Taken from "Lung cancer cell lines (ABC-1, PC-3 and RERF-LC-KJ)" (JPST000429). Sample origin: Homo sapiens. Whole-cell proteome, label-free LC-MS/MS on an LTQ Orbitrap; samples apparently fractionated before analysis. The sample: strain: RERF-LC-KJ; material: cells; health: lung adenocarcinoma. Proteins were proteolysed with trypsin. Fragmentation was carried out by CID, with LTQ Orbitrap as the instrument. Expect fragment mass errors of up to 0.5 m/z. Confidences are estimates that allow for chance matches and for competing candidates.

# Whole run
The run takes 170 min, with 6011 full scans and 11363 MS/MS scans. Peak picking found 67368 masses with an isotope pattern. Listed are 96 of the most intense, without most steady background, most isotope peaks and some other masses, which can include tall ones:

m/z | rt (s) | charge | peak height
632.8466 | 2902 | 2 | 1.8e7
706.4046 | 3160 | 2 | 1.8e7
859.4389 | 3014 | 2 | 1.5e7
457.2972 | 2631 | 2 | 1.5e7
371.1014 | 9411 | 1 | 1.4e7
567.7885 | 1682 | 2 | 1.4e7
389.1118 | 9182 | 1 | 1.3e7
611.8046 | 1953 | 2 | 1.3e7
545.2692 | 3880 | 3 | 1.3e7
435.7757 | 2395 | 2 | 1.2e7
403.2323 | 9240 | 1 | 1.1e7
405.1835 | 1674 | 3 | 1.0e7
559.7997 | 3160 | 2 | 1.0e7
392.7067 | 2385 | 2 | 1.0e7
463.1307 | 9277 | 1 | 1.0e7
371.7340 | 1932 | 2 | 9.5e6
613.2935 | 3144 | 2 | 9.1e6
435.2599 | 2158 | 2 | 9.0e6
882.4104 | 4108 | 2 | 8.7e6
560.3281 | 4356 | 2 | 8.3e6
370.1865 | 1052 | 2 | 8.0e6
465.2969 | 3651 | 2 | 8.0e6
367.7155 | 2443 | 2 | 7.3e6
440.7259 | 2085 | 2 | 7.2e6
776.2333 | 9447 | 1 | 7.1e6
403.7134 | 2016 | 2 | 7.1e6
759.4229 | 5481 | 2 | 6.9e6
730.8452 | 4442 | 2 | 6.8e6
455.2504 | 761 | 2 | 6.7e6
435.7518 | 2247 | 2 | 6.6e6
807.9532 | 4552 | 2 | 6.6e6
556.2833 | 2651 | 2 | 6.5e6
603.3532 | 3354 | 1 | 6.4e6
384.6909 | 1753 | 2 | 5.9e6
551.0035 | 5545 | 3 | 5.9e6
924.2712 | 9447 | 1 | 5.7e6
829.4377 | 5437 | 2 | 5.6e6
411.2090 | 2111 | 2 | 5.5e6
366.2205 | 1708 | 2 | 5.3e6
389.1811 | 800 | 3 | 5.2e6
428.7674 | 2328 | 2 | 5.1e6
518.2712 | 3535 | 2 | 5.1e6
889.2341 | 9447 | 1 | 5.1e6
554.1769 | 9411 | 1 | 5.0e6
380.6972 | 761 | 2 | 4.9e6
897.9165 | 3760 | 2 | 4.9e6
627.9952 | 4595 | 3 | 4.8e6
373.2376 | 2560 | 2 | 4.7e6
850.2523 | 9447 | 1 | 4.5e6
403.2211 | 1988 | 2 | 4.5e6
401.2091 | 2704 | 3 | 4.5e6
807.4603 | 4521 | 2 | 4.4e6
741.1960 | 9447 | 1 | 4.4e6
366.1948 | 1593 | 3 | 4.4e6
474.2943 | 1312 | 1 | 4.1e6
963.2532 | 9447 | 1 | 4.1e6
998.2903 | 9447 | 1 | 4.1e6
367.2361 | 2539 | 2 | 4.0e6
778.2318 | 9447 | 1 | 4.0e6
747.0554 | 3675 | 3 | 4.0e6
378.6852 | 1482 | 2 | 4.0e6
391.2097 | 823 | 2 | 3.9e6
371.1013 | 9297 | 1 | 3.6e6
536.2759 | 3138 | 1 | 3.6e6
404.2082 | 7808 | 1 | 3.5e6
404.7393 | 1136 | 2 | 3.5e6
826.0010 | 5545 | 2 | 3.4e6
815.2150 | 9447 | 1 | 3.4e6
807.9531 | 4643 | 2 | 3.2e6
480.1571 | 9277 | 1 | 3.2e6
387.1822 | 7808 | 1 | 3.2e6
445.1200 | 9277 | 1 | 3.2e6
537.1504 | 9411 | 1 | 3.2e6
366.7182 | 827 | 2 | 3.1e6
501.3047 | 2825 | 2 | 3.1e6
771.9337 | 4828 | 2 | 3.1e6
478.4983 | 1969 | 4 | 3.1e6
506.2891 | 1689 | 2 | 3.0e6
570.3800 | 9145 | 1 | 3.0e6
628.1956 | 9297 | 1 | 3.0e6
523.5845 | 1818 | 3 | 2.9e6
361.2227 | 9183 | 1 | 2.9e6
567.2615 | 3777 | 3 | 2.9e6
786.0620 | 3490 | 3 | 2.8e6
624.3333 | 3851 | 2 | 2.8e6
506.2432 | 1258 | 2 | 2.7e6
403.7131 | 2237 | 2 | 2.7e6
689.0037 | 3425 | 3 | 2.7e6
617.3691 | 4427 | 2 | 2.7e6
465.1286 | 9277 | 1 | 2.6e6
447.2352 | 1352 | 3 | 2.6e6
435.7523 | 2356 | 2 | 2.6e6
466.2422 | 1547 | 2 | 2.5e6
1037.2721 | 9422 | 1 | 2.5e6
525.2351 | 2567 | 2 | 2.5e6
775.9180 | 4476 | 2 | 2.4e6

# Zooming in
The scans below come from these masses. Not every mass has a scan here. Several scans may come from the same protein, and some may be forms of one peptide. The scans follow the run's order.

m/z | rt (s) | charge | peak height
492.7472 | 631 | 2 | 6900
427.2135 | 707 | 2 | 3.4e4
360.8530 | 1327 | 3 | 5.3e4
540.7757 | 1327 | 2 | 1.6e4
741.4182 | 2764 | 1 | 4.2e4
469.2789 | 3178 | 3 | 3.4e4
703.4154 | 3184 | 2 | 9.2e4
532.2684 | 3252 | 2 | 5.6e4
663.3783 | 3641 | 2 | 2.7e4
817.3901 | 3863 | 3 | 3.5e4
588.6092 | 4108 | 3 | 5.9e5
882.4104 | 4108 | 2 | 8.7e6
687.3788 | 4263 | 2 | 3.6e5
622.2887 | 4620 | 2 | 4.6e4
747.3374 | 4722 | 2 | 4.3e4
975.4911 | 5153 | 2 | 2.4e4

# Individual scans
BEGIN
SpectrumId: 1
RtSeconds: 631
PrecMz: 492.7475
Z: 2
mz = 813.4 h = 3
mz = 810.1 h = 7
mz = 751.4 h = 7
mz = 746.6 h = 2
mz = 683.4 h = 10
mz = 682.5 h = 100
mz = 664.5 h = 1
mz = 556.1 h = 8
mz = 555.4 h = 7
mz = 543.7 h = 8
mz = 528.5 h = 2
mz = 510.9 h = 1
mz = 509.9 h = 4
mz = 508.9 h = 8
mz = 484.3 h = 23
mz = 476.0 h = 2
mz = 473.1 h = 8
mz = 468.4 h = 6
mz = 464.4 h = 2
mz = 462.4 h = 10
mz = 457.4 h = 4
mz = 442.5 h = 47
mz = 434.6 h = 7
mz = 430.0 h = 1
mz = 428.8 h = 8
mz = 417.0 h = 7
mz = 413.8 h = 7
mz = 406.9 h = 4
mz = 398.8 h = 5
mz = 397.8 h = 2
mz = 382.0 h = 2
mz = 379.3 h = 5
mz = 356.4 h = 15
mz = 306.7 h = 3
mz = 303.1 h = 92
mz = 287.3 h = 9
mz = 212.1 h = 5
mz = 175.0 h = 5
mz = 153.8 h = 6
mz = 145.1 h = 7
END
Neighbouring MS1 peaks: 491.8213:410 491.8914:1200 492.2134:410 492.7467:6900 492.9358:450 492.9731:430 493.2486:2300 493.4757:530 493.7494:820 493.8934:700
Assignments:
682.5 y5
303.1 y2 or b3
683.4 y5+i
Best candidate: SSQEHLQR
Confidence: 0.25
Other possibilities: TAQEHDKR (confidence 0.05)

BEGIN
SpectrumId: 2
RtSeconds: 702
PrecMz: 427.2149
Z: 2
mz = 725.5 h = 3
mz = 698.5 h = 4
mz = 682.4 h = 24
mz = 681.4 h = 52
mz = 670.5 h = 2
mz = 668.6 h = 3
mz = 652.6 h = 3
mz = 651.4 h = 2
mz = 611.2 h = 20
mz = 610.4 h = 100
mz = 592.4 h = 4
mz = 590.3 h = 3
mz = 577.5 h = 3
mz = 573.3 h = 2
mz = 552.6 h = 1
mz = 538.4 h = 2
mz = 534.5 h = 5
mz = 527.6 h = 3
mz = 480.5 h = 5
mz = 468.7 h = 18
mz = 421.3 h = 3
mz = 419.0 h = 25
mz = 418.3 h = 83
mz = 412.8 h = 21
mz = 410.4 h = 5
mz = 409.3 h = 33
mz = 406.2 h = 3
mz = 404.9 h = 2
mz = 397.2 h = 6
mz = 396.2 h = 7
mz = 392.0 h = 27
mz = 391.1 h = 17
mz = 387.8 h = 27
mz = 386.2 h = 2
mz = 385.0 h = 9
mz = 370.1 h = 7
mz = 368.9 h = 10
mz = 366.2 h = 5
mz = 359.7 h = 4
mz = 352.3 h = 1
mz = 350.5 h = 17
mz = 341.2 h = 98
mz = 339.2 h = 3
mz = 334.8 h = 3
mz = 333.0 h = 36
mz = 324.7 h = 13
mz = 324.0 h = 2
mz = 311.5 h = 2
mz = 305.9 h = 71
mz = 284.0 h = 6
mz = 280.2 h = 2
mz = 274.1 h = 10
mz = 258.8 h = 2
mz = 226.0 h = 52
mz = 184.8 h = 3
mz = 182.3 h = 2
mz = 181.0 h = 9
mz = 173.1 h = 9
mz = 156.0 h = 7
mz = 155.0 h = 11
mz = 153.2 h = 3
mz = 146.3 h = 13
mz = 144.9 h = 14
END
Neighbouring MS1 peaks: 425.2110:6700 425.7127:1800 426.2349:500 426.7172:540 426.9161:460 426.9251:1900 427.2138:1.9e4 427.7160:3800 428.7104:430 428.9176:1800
Assignments:
284.0 y2 +QH
385.0 y3 +T
610.4 y5 +PQ
305.9 y5^2
681.4 y6 +A
392.0 y7^2 +T
173.1 b2 +AT
341.2 b4 +AP
698.5 b7 +QTQ
592.4 y5-H2O
155.0 b2-H2O
226.0 b3-H2O
418.3 p-H2O^2
386.2 y3+i
611.2 y5+i
682.4 y6+i
Best candidate: ATAPQTQH
Confidence: 0.99

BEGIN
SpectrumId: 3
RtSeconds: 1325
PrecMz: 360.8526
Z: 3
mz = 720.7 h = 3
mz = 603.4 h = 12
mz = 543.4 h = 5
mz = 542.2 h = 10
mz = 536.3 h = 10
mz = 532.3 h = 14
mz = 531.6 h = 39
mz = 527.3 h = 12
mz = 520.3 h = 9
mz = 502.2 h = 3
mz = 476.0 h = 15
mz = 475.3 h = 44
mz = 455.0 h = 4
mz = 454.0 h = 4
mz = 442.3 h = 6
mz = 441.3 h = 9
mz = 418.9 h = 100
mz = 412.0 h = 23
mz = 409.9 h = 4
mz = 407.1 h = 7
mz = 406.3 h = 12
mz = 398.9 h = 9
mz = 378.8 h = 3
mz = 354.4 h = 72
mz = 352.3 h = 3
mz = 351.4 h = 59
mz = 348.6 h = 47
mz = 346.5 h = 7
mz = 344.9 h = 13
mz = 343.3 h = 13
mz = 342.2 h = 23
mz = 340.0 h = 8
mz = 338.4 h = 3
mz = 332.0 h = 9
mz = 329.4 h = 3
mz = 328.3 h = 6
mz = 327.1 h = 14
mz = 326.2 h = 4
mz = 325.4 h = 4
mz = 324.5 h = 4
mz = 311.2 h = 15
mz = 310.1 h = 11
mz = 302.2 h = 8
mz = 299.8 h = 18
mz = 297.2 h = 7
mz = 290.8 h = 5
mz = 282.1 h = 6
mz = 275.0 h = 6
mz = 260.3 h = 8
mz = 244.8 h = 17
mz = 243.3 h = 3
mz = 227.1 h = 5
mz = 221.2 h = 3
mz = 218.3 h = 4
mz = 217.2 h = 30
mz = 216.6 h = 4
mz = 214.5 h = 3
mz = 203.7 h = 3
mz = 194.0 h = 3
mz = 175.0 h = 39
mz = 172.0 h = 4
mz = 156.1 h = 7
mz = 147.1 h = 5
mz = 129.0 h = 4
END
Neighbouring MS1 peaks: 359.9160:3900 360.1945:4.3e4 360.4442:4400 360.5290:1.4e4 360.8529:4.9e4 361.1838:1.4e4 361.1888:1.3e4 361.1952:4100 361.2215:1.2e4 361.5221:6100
Assignments:
147.1 y1 +K
260.3 y2 +I
520.3 y4 +YP
311.2 y5^2 +T
412.0 y7^2 +DS
302.2 y5-H2O^2
542.2 b5-H2O
Best candidate: QQDSTYPIK at M+1
Confidence: 0.95

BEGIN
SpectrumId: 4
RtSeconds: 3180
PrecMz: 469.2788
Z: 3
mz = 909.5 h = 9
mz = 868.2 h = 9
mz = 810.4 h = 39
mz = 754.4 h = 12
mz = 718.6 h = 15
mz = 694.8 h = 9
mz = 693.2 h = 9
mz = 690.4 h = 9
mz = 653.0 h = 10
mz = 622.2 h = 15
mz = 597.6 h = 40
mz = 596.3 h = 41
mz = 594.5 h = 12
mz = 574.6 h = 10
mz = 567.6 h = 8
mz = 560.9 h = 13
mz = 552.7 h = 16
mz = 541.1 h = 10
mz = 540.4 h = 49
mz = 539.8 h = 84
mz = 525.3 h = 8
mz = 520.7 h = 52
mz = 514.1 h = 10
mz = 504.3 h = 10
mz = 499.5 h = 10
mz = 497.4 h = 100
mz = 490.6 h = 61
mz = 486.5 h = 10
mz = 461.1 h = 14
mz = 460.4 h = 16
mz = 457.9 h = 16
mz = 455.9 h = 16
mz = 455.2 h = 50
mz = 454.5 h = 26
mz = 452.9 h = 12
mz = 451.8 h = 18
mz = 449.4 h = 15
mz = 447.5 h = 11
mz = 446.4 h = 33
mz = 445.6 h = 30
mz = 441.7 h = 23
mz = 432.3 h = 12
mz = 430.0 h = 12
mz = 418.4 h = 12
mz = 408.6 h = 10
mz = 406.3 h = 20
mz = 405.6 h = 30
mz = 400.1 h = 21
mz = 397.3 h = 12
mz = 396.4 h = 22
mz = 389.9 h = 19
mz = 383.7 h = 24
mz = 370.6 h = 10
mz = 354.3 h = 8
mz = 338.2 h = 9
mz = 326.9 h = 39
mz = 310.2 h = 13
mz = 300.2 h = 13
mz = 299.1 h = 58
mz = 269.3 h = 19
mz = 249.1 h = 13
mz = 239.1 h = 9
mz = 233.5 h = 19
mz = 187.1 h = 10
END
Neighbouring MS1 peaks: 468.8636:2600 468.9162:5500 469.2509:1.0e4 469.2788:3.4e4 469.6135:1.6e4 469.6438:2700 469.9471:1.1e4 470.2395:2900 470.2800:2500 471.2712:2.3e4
Assignments:
400.1 y3 +PQR
497.4 y4 +P
596.3 y5 +V
560.9 y10^2
653.0 y12^2 +AL
810.4 b8
909.5 b9 +V
455.2 b9^2
446.4 b9-H2O^2
Best candidate: TALPLNTVVPPQR
Confidence: 0.99

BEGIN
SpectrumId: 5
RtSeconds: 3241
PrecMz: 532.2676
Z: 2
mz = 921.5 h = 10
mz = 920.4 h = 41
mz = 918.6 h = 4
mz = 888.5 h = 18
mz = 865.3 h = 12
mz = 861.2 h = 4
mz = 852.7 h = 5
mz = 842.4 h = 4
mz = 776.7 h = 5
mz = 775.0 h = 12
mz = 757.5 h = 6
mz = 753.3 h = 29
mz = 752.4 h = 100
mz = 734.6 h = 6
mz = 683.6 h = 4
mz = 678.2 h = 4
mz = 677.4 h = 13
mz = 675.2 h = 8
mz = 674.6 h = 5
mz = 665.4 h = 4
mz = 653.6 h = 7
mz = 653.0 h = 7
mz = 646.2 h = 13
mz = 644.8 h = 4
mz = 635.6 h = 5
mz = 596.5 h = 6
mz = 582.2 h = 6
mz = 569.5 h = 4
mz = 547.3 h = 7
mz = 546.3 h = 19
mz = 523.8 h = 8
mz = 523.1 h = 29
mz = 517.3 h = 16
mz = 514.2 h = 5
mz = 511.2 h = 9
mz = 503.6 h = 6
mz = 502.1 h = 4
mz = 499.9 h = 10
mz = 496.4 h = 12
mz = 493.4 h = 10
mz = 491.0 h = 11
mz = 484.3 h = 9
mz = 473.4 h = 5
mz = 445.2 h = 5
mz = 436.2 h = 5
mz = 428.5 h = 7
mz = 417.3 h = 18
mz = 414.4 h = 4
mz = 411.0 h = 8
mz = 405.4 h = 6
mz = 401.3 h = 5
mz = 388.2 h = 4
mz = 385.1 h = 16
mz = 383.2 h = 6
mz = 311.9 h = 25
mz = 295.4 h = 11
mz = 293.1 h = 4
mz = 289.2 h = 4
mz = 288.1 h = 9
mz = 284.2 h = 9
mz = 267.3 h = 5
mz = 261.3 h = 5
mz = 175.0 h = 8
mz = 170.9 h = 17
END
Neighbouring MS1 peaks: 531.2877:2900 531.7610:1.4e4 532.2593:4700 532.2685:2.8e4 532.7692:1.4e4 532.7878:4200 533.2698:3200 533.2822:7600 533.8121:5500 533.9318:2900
Assignments:
175.0 y1 +R
752.4 y6
865.3 y7 +L
546.3 b5
385.1 y3-H2O
170.9 a2
284.2 a3
523.1 p-H2O^2
547.3 b5+i
753.3 y6+i
Best candidate: VVLSM[Oxidation]DNNR
Confidence: 0.98

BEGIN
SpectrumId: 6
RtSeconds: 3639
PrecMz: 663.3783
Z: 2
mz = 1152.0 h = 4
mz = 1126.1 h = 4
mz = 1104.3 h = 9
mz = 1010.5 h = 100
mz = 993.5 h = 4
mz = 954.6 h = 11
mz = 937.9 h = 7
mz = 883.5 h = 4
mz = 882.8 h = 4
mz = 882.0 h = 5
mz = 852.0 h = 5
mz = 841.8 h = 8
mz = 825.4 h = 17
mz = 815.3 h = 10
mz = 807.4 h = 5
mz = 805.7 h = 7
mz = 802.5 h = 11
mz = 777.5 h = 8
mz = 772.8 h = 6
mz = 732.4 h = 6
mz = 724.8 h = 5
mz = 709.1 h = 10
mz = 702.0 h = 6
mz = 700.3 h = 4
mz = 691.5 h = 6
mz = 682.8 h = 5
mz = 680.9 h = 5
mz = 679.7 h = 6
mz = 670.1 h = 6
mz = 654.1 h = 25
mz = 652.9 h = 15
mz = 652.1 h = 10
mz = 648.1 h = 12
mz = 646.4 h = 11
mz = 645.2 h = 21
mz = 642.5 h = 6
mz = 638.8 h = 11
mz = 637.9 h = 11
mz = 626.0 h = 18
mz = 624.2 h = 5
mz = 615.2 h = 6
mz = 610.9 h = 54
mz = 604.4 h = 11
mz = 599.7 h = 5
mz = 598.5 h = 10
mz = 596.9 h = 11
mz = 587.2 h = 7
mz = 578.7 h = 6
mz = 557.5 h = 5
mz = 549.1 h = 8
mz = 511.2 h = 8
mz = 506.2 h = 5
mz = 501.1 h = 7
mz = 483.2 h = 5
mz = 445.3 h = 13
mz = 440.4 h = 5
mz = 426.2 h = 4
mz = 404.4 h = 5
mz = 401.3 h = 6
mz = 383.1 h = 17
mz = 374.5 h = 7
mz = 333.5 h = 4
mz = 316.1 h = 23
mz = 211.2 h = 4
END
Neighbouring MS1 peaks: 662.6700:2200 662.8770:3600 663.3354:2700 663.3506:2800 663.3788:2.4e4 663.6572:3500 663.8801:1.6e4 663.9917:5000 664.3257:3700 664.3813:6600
Assignments:
316.1 y3 +PLS
501.1 y5 +GQ
815.3 y9
383.1 b4
511.2 b6 +GA
598.5 b7 +S
825.4 b10 +GGI
1010.5 b12 +GQ
426.2 y4-H2O
807.4 b10-H2O
993.5 b12-NH3
Best candidate: VAVLGASGGIGQPLS
Confidence: 0.99

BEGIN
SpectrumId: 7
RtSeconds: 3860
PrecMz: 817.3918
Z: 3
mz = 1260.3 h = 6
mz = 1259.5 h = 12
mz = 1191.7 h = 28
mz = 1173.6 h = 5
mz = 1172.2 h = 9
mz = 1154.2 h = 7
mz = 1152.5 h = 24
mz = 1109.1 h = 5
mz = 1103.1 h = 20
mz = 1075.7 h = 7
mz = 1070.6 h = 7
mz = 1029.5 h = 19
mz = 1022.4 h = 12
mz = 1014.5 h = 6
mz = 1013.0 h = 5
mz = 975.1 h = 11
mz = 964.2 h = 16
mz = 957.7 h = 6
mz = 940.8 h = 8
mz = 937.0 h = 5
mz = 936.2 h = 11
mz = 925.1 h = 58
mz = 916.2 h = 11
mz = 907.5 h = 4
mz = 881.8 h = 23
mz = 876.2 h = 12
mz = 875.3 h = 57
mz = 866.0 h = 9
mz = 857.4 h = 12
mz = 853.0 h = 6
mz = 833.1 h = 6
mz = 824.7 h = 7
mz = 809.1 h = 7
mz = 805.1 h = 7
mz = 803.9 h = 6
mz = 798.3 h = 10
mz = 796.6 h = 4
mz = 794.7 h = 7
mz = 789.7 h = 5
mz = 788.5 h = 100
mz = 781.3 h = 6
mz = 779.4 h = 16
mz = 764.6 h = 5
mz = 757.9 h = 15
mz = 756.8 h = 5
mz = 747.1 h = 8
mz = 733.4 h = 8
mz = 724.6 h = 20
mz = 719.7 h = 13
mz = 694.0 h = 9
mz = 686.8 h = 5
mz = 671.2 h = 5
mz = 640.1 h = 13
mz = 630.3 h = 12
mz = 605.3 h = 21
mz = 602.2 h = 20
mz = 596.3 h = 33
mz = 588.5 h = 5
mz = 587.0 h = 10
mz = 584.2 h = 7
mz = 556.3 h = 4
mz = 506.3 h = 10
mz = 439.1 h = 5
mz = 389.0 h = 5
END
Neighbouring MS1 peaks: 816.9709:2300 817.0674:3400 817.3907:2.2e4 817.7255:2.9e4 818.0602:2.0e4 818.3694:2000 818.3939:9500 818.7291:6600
Assignments:
506.3 y4
1191.7 y11
596.3 y11^2
640.1 y12^2 +S
788.5 y15^2 +PEA
853.0 y16^2 +E
881.8 y17^2 +G
925.1 y18^2 +S
602.2 b5
875.3 b8 +SGE
587.0 b11^2 +PEA
1259.5 b12 +S
630.3 b12^2
757.9 b15^2 +PSA
866.0 b17^2 +DT
1029.5 b20^2 +TIL
1103.1 b21^2 +F
779.4 y15-H2O^2
584.2 b5-H2O
671.2 b6-H2O
907.5 b18-H2O^2
916.2 y18-H2O^2 or b18^2
876.2 b8+i
1260.3 b12+i
Best candidate: EEEDVSGEPEASPSADTTILFVK
Confidence: 0.90

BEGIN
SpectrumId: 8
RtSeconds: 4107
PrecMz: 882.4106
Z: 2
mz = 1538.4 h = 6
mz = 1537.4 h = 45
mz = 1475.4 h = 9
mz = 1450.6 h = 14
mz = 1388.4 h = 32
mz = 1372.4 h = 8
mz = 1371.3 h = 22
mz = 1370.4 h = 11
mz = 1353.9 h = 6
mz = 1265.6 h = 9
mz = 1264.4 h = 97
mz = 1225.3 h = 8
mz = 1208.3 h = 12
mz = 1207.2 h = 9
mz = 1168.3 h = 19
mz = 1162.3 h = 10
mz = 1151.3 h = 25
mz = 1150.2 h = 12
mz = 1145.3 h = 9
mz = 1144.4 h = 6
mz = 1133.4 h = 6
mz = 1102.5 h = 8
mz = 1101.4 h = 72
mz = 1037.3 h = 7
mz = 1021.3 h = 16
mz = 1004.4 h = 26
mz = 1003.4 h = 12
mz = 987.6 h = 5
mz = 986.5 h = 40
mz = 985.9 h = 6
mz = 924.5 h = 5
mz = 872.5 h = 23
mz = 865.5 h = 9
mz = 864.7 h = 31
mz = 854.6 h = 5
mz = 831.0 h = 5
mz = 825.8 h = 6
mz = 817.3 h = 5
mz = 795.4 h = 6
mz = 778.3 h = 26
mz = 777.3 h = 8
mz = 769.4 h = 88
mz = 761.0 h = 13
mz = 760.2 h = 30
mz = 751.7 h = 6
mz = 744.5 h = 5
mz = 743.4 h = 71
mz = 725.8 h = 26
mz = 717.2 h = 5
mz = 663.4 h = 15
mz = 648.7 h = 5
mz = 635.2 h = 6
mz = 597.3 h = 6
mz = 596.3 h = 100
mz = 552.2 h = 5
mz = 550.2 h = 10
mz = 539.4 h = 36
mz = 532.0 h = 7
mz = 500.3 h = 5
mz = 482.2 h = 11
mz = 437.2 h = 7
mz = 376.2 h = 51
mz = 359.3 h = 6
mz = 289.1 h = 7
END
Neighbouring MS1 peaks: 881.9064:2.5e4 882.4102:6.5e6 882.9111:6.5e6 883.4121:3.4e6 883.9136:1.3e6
Assignments:
289.1 y2 +NR
376.2 y3 +S
539.4 y4 +Y
596.3 y5 +G
743.4 y6 +F
872.5 y7 +E
986.5 y8 +N
1101.4 y9 +D
1264.4 y10 +Y
1450.6 y11 +W
725.8 y11^2
1537.4 y12 +S
769.4 y12^2
825.8 y13^2 +I
500.3 b4
663.4 b5 +Y
778.3 b6 +D
1021.3 b8 +NE
1388.4 b11 +FGY
359.3 y3-NH3
482.2 b4-H2O
1003.4 b8-H2O
1004.4 b8-NH3
1370.4 b11-H2O
635.2 a5
760.2 b6-H2O or y12-H2O^2
597.3 y5+i
744.5 y6+i
987.6 y8+i
1102.5 y9+i
1265.6 y10+i
1538.4 y12+i
Best candidate: LISWYDNEFGYSNR
Confidence: 0.99

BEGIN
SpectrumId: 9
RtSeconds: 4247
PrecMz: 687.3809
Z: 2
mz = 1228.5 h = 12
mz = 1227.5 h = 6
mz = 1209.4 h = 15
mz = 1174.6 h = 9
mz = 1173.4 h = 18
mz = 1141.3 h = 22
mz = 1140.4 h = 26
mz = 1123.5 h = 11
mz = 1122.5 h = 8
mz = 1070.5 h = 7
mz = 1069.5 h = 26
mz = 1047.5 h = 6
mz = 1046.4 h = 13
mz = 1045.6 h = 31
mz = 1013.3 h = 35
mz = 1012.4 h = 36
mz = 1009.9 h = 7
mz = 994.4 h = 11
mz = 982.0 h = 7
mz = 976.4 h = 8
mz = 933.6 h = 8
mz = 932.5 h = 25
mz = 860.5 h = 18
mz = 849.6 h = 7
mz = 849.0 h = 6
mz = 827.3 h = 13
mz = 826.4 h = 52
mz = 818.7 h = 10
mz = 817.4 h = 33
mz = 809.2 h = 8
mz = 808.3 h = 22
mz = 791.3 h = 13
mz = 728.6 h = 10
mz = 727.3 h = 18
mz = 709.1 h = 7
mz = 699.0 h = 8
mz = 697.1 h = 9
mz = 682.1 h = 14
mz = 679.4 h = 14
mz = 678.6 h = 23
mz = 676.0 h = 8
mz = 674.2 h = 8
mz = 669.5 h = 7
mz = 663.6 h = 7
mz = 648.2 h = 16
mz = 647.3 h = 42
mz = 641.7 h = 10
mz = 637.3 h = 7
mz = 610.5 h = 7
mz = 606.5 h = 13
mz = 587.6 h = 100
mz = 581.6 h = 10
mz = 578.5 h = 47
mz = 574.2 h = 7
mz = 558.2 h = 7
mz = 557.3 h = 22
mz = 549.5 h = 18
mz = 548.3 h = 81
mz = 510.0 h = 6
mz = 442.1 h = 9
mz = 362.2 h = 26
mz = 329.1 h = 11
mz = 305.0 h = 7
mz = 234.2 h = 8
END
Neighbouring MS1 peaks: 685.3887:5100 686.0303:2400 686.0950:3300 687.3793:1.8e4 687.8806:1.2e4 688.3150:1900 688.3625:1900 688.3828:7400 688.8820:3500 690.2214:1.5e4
Assignments:
234.2 y2 +SK
305.0 y3 +A
362.2 y4 +G
548.3 y5 +W
647.3 y6 +V
817.4 y8 +GL
932.5 y9 +D
1045.6 y10 +L
587.6 y11^2 +Q
329.1 b3 +SIQ
557.3 b5 +LD
727.3 b7 +GL
826.4 b8 +V
1012.4 b9 +W
1069.5 b10 +G
1227.5 b12 +AS
994.4 b9-H2O
1122.5 b11-H2O
1123.5 b11-NH3
678.6 p-H2O^2
549.5 y5+i
558.2 b5+i
648.2 y6+i
827.3 b8+i
933.6 y9+i
1046.4 y10+i
1070.5 b10+i
Best candidate: SIQLDGLVWGASK
Confidence: 0.99

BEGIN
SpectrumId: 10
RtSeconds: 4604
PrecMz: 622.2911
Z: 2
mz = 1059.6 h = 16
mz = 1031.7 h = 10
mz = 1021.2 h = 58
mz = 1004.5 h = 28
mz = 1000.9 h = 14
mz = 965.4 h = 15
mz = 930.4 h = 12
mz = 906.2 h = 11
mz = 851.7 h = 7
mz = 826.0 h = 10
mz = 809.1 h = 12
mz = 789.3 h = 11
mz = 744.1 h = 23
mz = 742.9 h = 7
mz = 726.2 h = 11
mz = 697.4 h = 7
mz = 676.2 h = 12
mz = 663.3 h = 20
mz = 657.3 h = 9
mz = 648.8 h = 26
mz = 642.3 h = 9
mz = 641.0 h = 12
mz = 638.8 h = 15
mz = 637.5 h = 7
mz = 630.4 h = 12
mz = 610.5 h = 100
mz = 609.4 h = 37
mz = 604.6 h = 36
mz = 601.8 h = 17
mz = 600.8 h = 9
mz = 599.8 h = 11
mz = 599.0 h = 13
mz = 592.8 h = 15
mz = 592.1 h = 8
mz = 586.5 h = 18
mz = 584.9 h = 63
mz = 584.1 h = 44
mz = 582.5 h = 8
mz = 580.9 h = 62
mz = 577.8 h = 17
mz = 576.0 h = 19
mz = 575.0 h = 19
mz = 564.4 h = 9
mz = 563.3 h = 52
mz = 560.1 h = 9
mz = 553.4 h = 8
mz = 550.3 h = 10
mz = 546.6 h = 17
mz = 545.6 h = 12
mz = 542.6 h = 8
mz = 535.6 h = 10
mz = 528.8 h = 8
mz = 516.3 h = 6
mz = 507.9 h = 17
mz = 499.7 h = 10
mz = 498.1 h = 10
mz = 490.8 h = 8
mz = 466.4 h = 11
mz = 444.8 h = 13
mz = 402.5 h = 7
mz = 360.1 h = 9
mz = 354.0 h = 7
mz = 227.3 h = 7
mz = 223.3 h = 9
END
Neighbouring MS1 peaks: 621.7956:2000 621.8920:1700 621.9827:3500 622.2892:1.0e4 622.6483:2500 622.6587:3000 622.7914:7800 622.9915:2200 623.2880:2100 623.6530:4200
Against scan 8, this peptide measures about 520.24 Da lighter. Recurring here: that scan's b5 and b8. Shifted by that mass: that scan's y9 to 580.9 (y5 here), y10 to 744.1 (y6 here).
Assignments:
580.9 y5
744.1 y6 +Y
663.3 b5
1021.2 b8 +DNE
Best candidate: LISWYDNEFG
Confidence: 0.99

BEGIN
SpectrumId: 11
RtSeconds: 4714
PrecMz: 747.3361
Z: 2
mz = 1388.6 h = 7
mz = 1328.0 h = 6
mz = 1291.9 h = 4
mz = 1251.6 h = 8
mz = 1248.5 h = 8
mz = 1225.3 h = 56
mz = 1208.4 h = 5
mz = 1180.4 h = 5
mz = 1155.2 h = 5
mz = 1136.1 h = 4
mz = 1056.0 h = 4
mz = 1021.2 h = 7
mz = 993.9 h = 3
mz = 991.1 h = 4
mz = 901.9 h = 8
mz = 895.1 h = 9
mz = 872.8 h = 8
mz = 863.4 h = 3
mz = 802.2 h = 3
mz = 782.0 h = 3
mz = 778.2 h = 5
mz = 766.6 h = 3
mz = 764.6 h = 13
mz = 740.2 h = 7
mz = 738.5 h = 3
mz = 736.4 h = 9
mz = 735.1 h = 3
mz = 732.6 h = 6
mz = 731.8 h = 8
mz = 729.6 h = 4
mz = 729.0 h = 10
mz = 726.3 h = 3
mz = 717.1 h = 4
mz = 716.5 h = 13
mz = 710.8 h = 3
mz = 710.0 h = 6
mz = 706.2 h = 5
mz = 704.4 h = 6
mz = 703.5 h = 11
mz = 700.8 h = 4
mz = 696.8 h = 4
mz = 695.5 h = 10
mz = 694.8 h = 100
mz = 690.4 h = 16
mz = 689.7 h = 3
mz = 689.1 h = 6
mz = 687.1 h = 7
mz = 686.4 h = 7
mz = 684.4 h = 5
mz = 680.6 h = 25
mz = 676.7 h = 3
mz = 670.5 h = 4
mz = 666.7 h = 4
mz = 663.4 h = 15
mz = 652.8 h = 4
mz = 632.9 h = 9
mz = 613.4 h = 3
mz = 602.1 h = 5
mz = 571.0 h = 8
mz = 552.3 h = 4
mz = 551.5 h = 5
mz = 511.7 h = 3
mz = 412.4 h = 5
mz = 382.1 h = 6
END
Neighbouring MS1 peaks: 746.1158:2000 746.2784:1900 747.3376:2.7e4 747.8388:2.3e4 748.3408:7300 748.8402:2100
Against scan 8, the neutral mass is about 270.15 Da lighter. The peaks in common include scan 8's b5, b6 and b11. Moved by the same mass: that scan's y7 to 602.1 (y5 here), y8 to 716.5 (y6 here), y11 to 1180.4 (y9 here).
Assignments:
602.1 y5
716.5 y6 +N
1180.4 y9 +WYD
663.4 b5
778.2 b6 +D
1225.3 b10
1388.6 b11 +Y
1208.4 b10-NH3
Best candidate: LISWYDNEFGYS
Confidence: 0.99

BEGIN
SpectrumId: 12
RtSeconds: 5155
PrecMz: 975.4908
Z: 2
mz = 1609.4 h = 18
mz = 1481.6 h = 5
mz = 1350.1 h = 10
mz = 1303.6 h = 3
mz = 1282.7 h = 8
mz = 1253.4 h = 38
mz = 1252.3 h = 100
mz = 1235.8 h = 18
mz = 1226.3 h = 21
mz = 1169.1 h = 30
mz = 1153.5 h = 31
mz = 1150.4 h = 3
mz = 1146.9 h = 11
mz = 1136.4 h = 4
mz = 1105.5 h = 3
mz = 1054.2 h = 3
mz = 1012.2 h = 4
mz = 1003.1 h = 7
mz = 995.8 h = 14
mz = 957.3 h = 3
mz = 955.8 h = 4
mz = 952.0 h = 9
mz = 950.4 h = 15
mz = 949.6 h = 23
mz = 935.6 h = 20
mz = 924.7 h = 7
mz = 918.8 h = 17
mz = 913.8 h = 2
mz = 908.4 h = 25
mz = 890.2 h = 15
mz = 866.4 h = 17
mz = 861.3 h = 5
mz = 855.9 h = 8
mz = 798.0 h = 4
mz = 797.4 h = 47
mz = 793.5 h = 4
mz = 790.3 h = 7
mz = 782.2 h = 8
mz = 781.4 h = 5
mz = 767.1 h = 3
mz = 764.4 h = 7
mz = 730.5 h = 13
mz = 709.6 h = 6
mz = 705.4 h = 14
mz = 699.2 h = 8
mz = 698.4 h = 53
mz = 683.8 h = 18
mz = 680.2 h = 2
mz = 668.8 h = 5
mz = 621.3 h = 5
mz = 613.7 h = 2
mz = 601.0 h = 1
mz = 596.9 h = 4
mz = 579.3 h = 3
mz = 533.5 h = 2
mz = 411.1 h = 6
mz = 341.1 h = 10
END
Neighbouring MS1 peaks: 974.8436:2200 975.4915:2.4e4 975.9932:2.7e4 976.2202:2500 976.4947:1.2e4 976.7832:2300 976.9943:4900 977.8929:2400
Assignments:
601.0 y5
698.4 y6 +P
797.4 y7 +V
1054.2 y10 +AGE
1282.7 y12 +ID
1481.6 y14 +QA
1609.4 y15 +Q
341.1 b3 +NII
781.4 b7
1153.5 b11
1252.3 b12 +V
680.2 y6-H2O
908.4 y8-H2O
579.3 b5-H2O
764.4 b7-NH3
949.6 b9-H2O
1136.4 b11-NH3
1253.4 b12+i
Best candidate: NIIQQAIDAGEVPSYNAF
Confidence: 0.99

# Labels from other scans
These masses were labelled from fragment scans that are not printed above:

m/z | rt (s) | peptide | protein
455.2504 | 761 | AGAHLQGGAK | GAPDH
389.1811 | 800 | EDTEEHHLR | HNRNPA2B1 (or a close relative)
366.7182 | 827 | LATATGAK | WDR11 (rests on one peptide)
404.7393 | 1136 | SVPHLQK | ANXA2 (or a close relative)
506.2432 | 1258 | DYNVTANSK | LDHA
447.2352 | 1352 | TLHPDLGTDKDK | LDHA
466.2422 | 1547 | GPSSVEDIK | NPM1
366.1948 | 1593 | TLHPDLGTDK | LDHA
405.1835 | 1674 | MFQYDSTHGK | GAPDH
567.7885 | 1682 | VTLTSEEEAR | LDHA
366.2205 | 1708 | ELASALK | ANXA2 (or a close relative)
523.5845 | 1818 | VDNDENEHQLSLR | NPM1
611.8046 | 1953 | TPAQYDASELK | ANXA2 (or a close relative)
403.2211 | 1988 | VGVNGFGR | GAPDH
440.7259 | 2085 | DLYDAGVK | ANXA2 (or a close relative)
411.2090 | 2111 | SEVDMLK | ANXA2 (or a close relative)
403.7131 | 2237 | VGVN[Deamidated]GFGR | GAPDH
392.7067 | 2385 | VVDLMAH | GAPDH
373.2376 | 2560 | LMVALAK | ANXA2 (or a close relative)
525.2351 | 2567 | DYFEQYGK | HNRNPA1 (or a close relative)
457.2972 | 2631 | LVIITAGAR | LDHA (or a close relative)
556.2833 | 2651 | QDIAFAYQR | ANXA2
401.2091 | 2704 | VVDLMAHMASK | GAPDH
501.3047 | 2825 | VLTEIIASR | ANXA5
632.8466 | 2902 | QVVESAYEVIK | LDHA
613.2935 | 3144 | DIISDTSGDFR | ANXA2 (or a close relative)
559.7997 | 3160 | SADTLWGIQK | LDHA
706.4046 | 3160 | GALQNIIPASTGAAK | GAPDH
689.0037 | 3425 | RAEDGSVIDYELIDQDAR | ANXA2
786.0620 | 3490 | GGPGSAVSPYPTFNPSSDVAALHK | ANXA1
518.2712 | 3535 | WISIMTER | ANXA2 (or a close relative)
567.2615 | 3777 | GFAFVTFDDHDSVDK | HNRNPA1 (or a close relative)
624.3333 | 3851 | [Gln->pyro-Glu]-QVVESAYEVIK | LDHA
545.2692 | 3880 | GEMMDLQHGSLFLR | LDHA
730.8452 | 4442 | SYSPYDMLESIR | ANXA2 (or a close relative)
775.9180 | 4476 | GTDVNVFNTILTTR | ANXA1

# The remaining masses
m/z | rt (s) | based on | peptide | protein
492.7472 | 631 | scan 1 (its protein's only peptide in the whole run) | SSQEHLQR (only a guess) | MYO15B, if the peptide is right (rests on one peptide)
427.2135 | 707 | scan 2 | ATAPQTQH | EEF1D
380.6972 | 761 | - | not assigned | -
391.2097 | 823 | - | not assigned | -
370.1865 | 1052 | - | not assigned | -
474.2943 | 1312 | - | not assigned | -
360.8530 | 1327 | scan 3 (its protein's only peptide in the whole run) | QQDSTYPIK at M+1 | STT3A (rests on one peptide)
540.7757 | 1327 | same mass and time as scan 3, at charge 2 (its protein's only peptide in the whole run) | QQDSTYPIK at M+1 | STT3A (rests on one peptide)
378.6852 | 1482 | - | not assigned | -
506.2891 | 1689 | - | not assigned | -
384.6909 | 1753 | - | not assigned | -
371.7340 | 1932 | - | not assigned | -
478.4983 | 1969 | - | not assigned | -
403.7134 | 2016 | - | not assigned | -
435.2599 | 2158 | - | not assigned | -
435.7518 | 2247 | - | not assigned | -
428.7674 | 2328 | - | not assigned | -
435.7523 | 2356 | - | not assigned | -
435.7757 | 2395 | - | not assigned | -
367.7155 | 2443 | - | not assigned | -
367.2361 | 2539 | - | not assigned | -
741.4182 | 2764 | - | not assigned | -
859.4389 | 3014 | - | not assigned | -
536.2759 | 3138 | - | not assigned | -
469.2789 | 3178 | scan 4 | TALPLNTVVPPQR | SSR1
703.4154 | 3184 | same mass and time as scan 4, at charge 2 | TALPLNTVVPPQR | SSR1
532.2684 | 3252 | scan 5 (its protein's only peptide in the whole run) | VVLSM[Oxidation]DNNR | KRT4 (or a close relative), a contaminant (rests on one peptide)
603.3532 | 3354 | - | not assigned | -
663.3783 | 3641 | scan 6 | VAVLGASGGIGQPLS | MDH2
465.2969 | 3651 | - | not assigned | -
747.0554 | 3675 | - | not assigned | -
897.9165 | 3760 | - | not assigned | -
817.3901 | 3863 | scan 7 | EEEDVSGEPEASPSADTTILFVK | SSR1
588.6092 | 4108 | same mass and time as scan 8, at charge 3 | LISWYDNEFGYSNR | GAPDH
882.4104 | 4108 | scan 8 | LISWYDNEFGYSNR | GAPDH
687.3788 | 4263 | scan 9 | SIQLDGLVWGASK | EEF1D
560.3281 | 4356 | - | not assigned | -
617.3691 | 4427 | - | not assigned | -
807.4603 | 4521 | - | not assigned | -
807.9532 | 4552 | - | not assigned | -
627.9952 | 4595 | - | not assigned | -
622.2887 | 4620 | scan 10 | LISWYDNEFG | GAPDH
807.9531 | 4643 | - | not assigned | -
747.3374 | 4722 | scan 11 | LISWYDNEFGYS | GAPDH
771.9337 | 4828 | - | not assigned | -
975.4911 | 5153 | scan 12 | NIIQQAIDAGEVPSYNAF | DNAJC9
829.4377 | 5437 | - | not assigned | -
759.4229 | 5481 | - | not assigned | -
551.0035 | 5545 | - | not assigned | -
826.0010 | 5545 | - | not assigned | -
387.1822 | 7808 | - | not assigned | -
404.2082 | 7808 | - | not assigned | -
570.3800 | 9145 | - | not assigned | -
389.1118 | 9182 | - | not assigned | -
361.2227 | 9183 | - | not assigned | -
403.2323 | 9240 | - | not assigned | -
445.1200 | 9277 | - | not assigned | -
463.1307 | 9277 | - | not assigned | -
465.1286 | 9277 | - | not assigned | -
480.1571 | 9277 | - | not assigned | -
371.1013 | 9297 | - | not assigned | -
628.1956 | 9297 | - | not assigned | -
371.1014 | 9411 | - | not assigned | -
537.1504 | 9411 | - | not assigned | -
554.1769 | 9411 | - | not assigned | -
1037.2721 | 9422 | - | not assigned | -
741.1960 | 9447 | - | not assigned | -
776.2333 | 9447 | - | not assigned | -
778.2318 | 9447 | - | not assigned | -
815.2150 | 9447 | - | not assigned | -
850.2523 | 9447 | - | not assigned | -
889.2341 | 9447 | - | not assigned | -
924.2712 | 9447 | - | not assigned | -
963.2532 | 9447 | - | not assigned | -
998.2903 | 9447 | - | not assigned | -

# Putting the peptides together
- Scans 2 and 9: 2 peptides of Elongation factor 1-delta (EEF1D, P29692). These scans cover residues 124-131 and 220-232 of its 281 residues.
- Scans 4 and 7: 2 peptides of Translocon-associated protein subunit alpha (SSR1, P43307). These scans cover residues 69-91 and 138-150 of its 286 residues.
- Scans 8, 10 and 11: 3 peptides of Glyceraldehyde-3-phosphate dehydrogenase (GAPDH, P04406). These scans cover residues 310-323 of its 335 residues.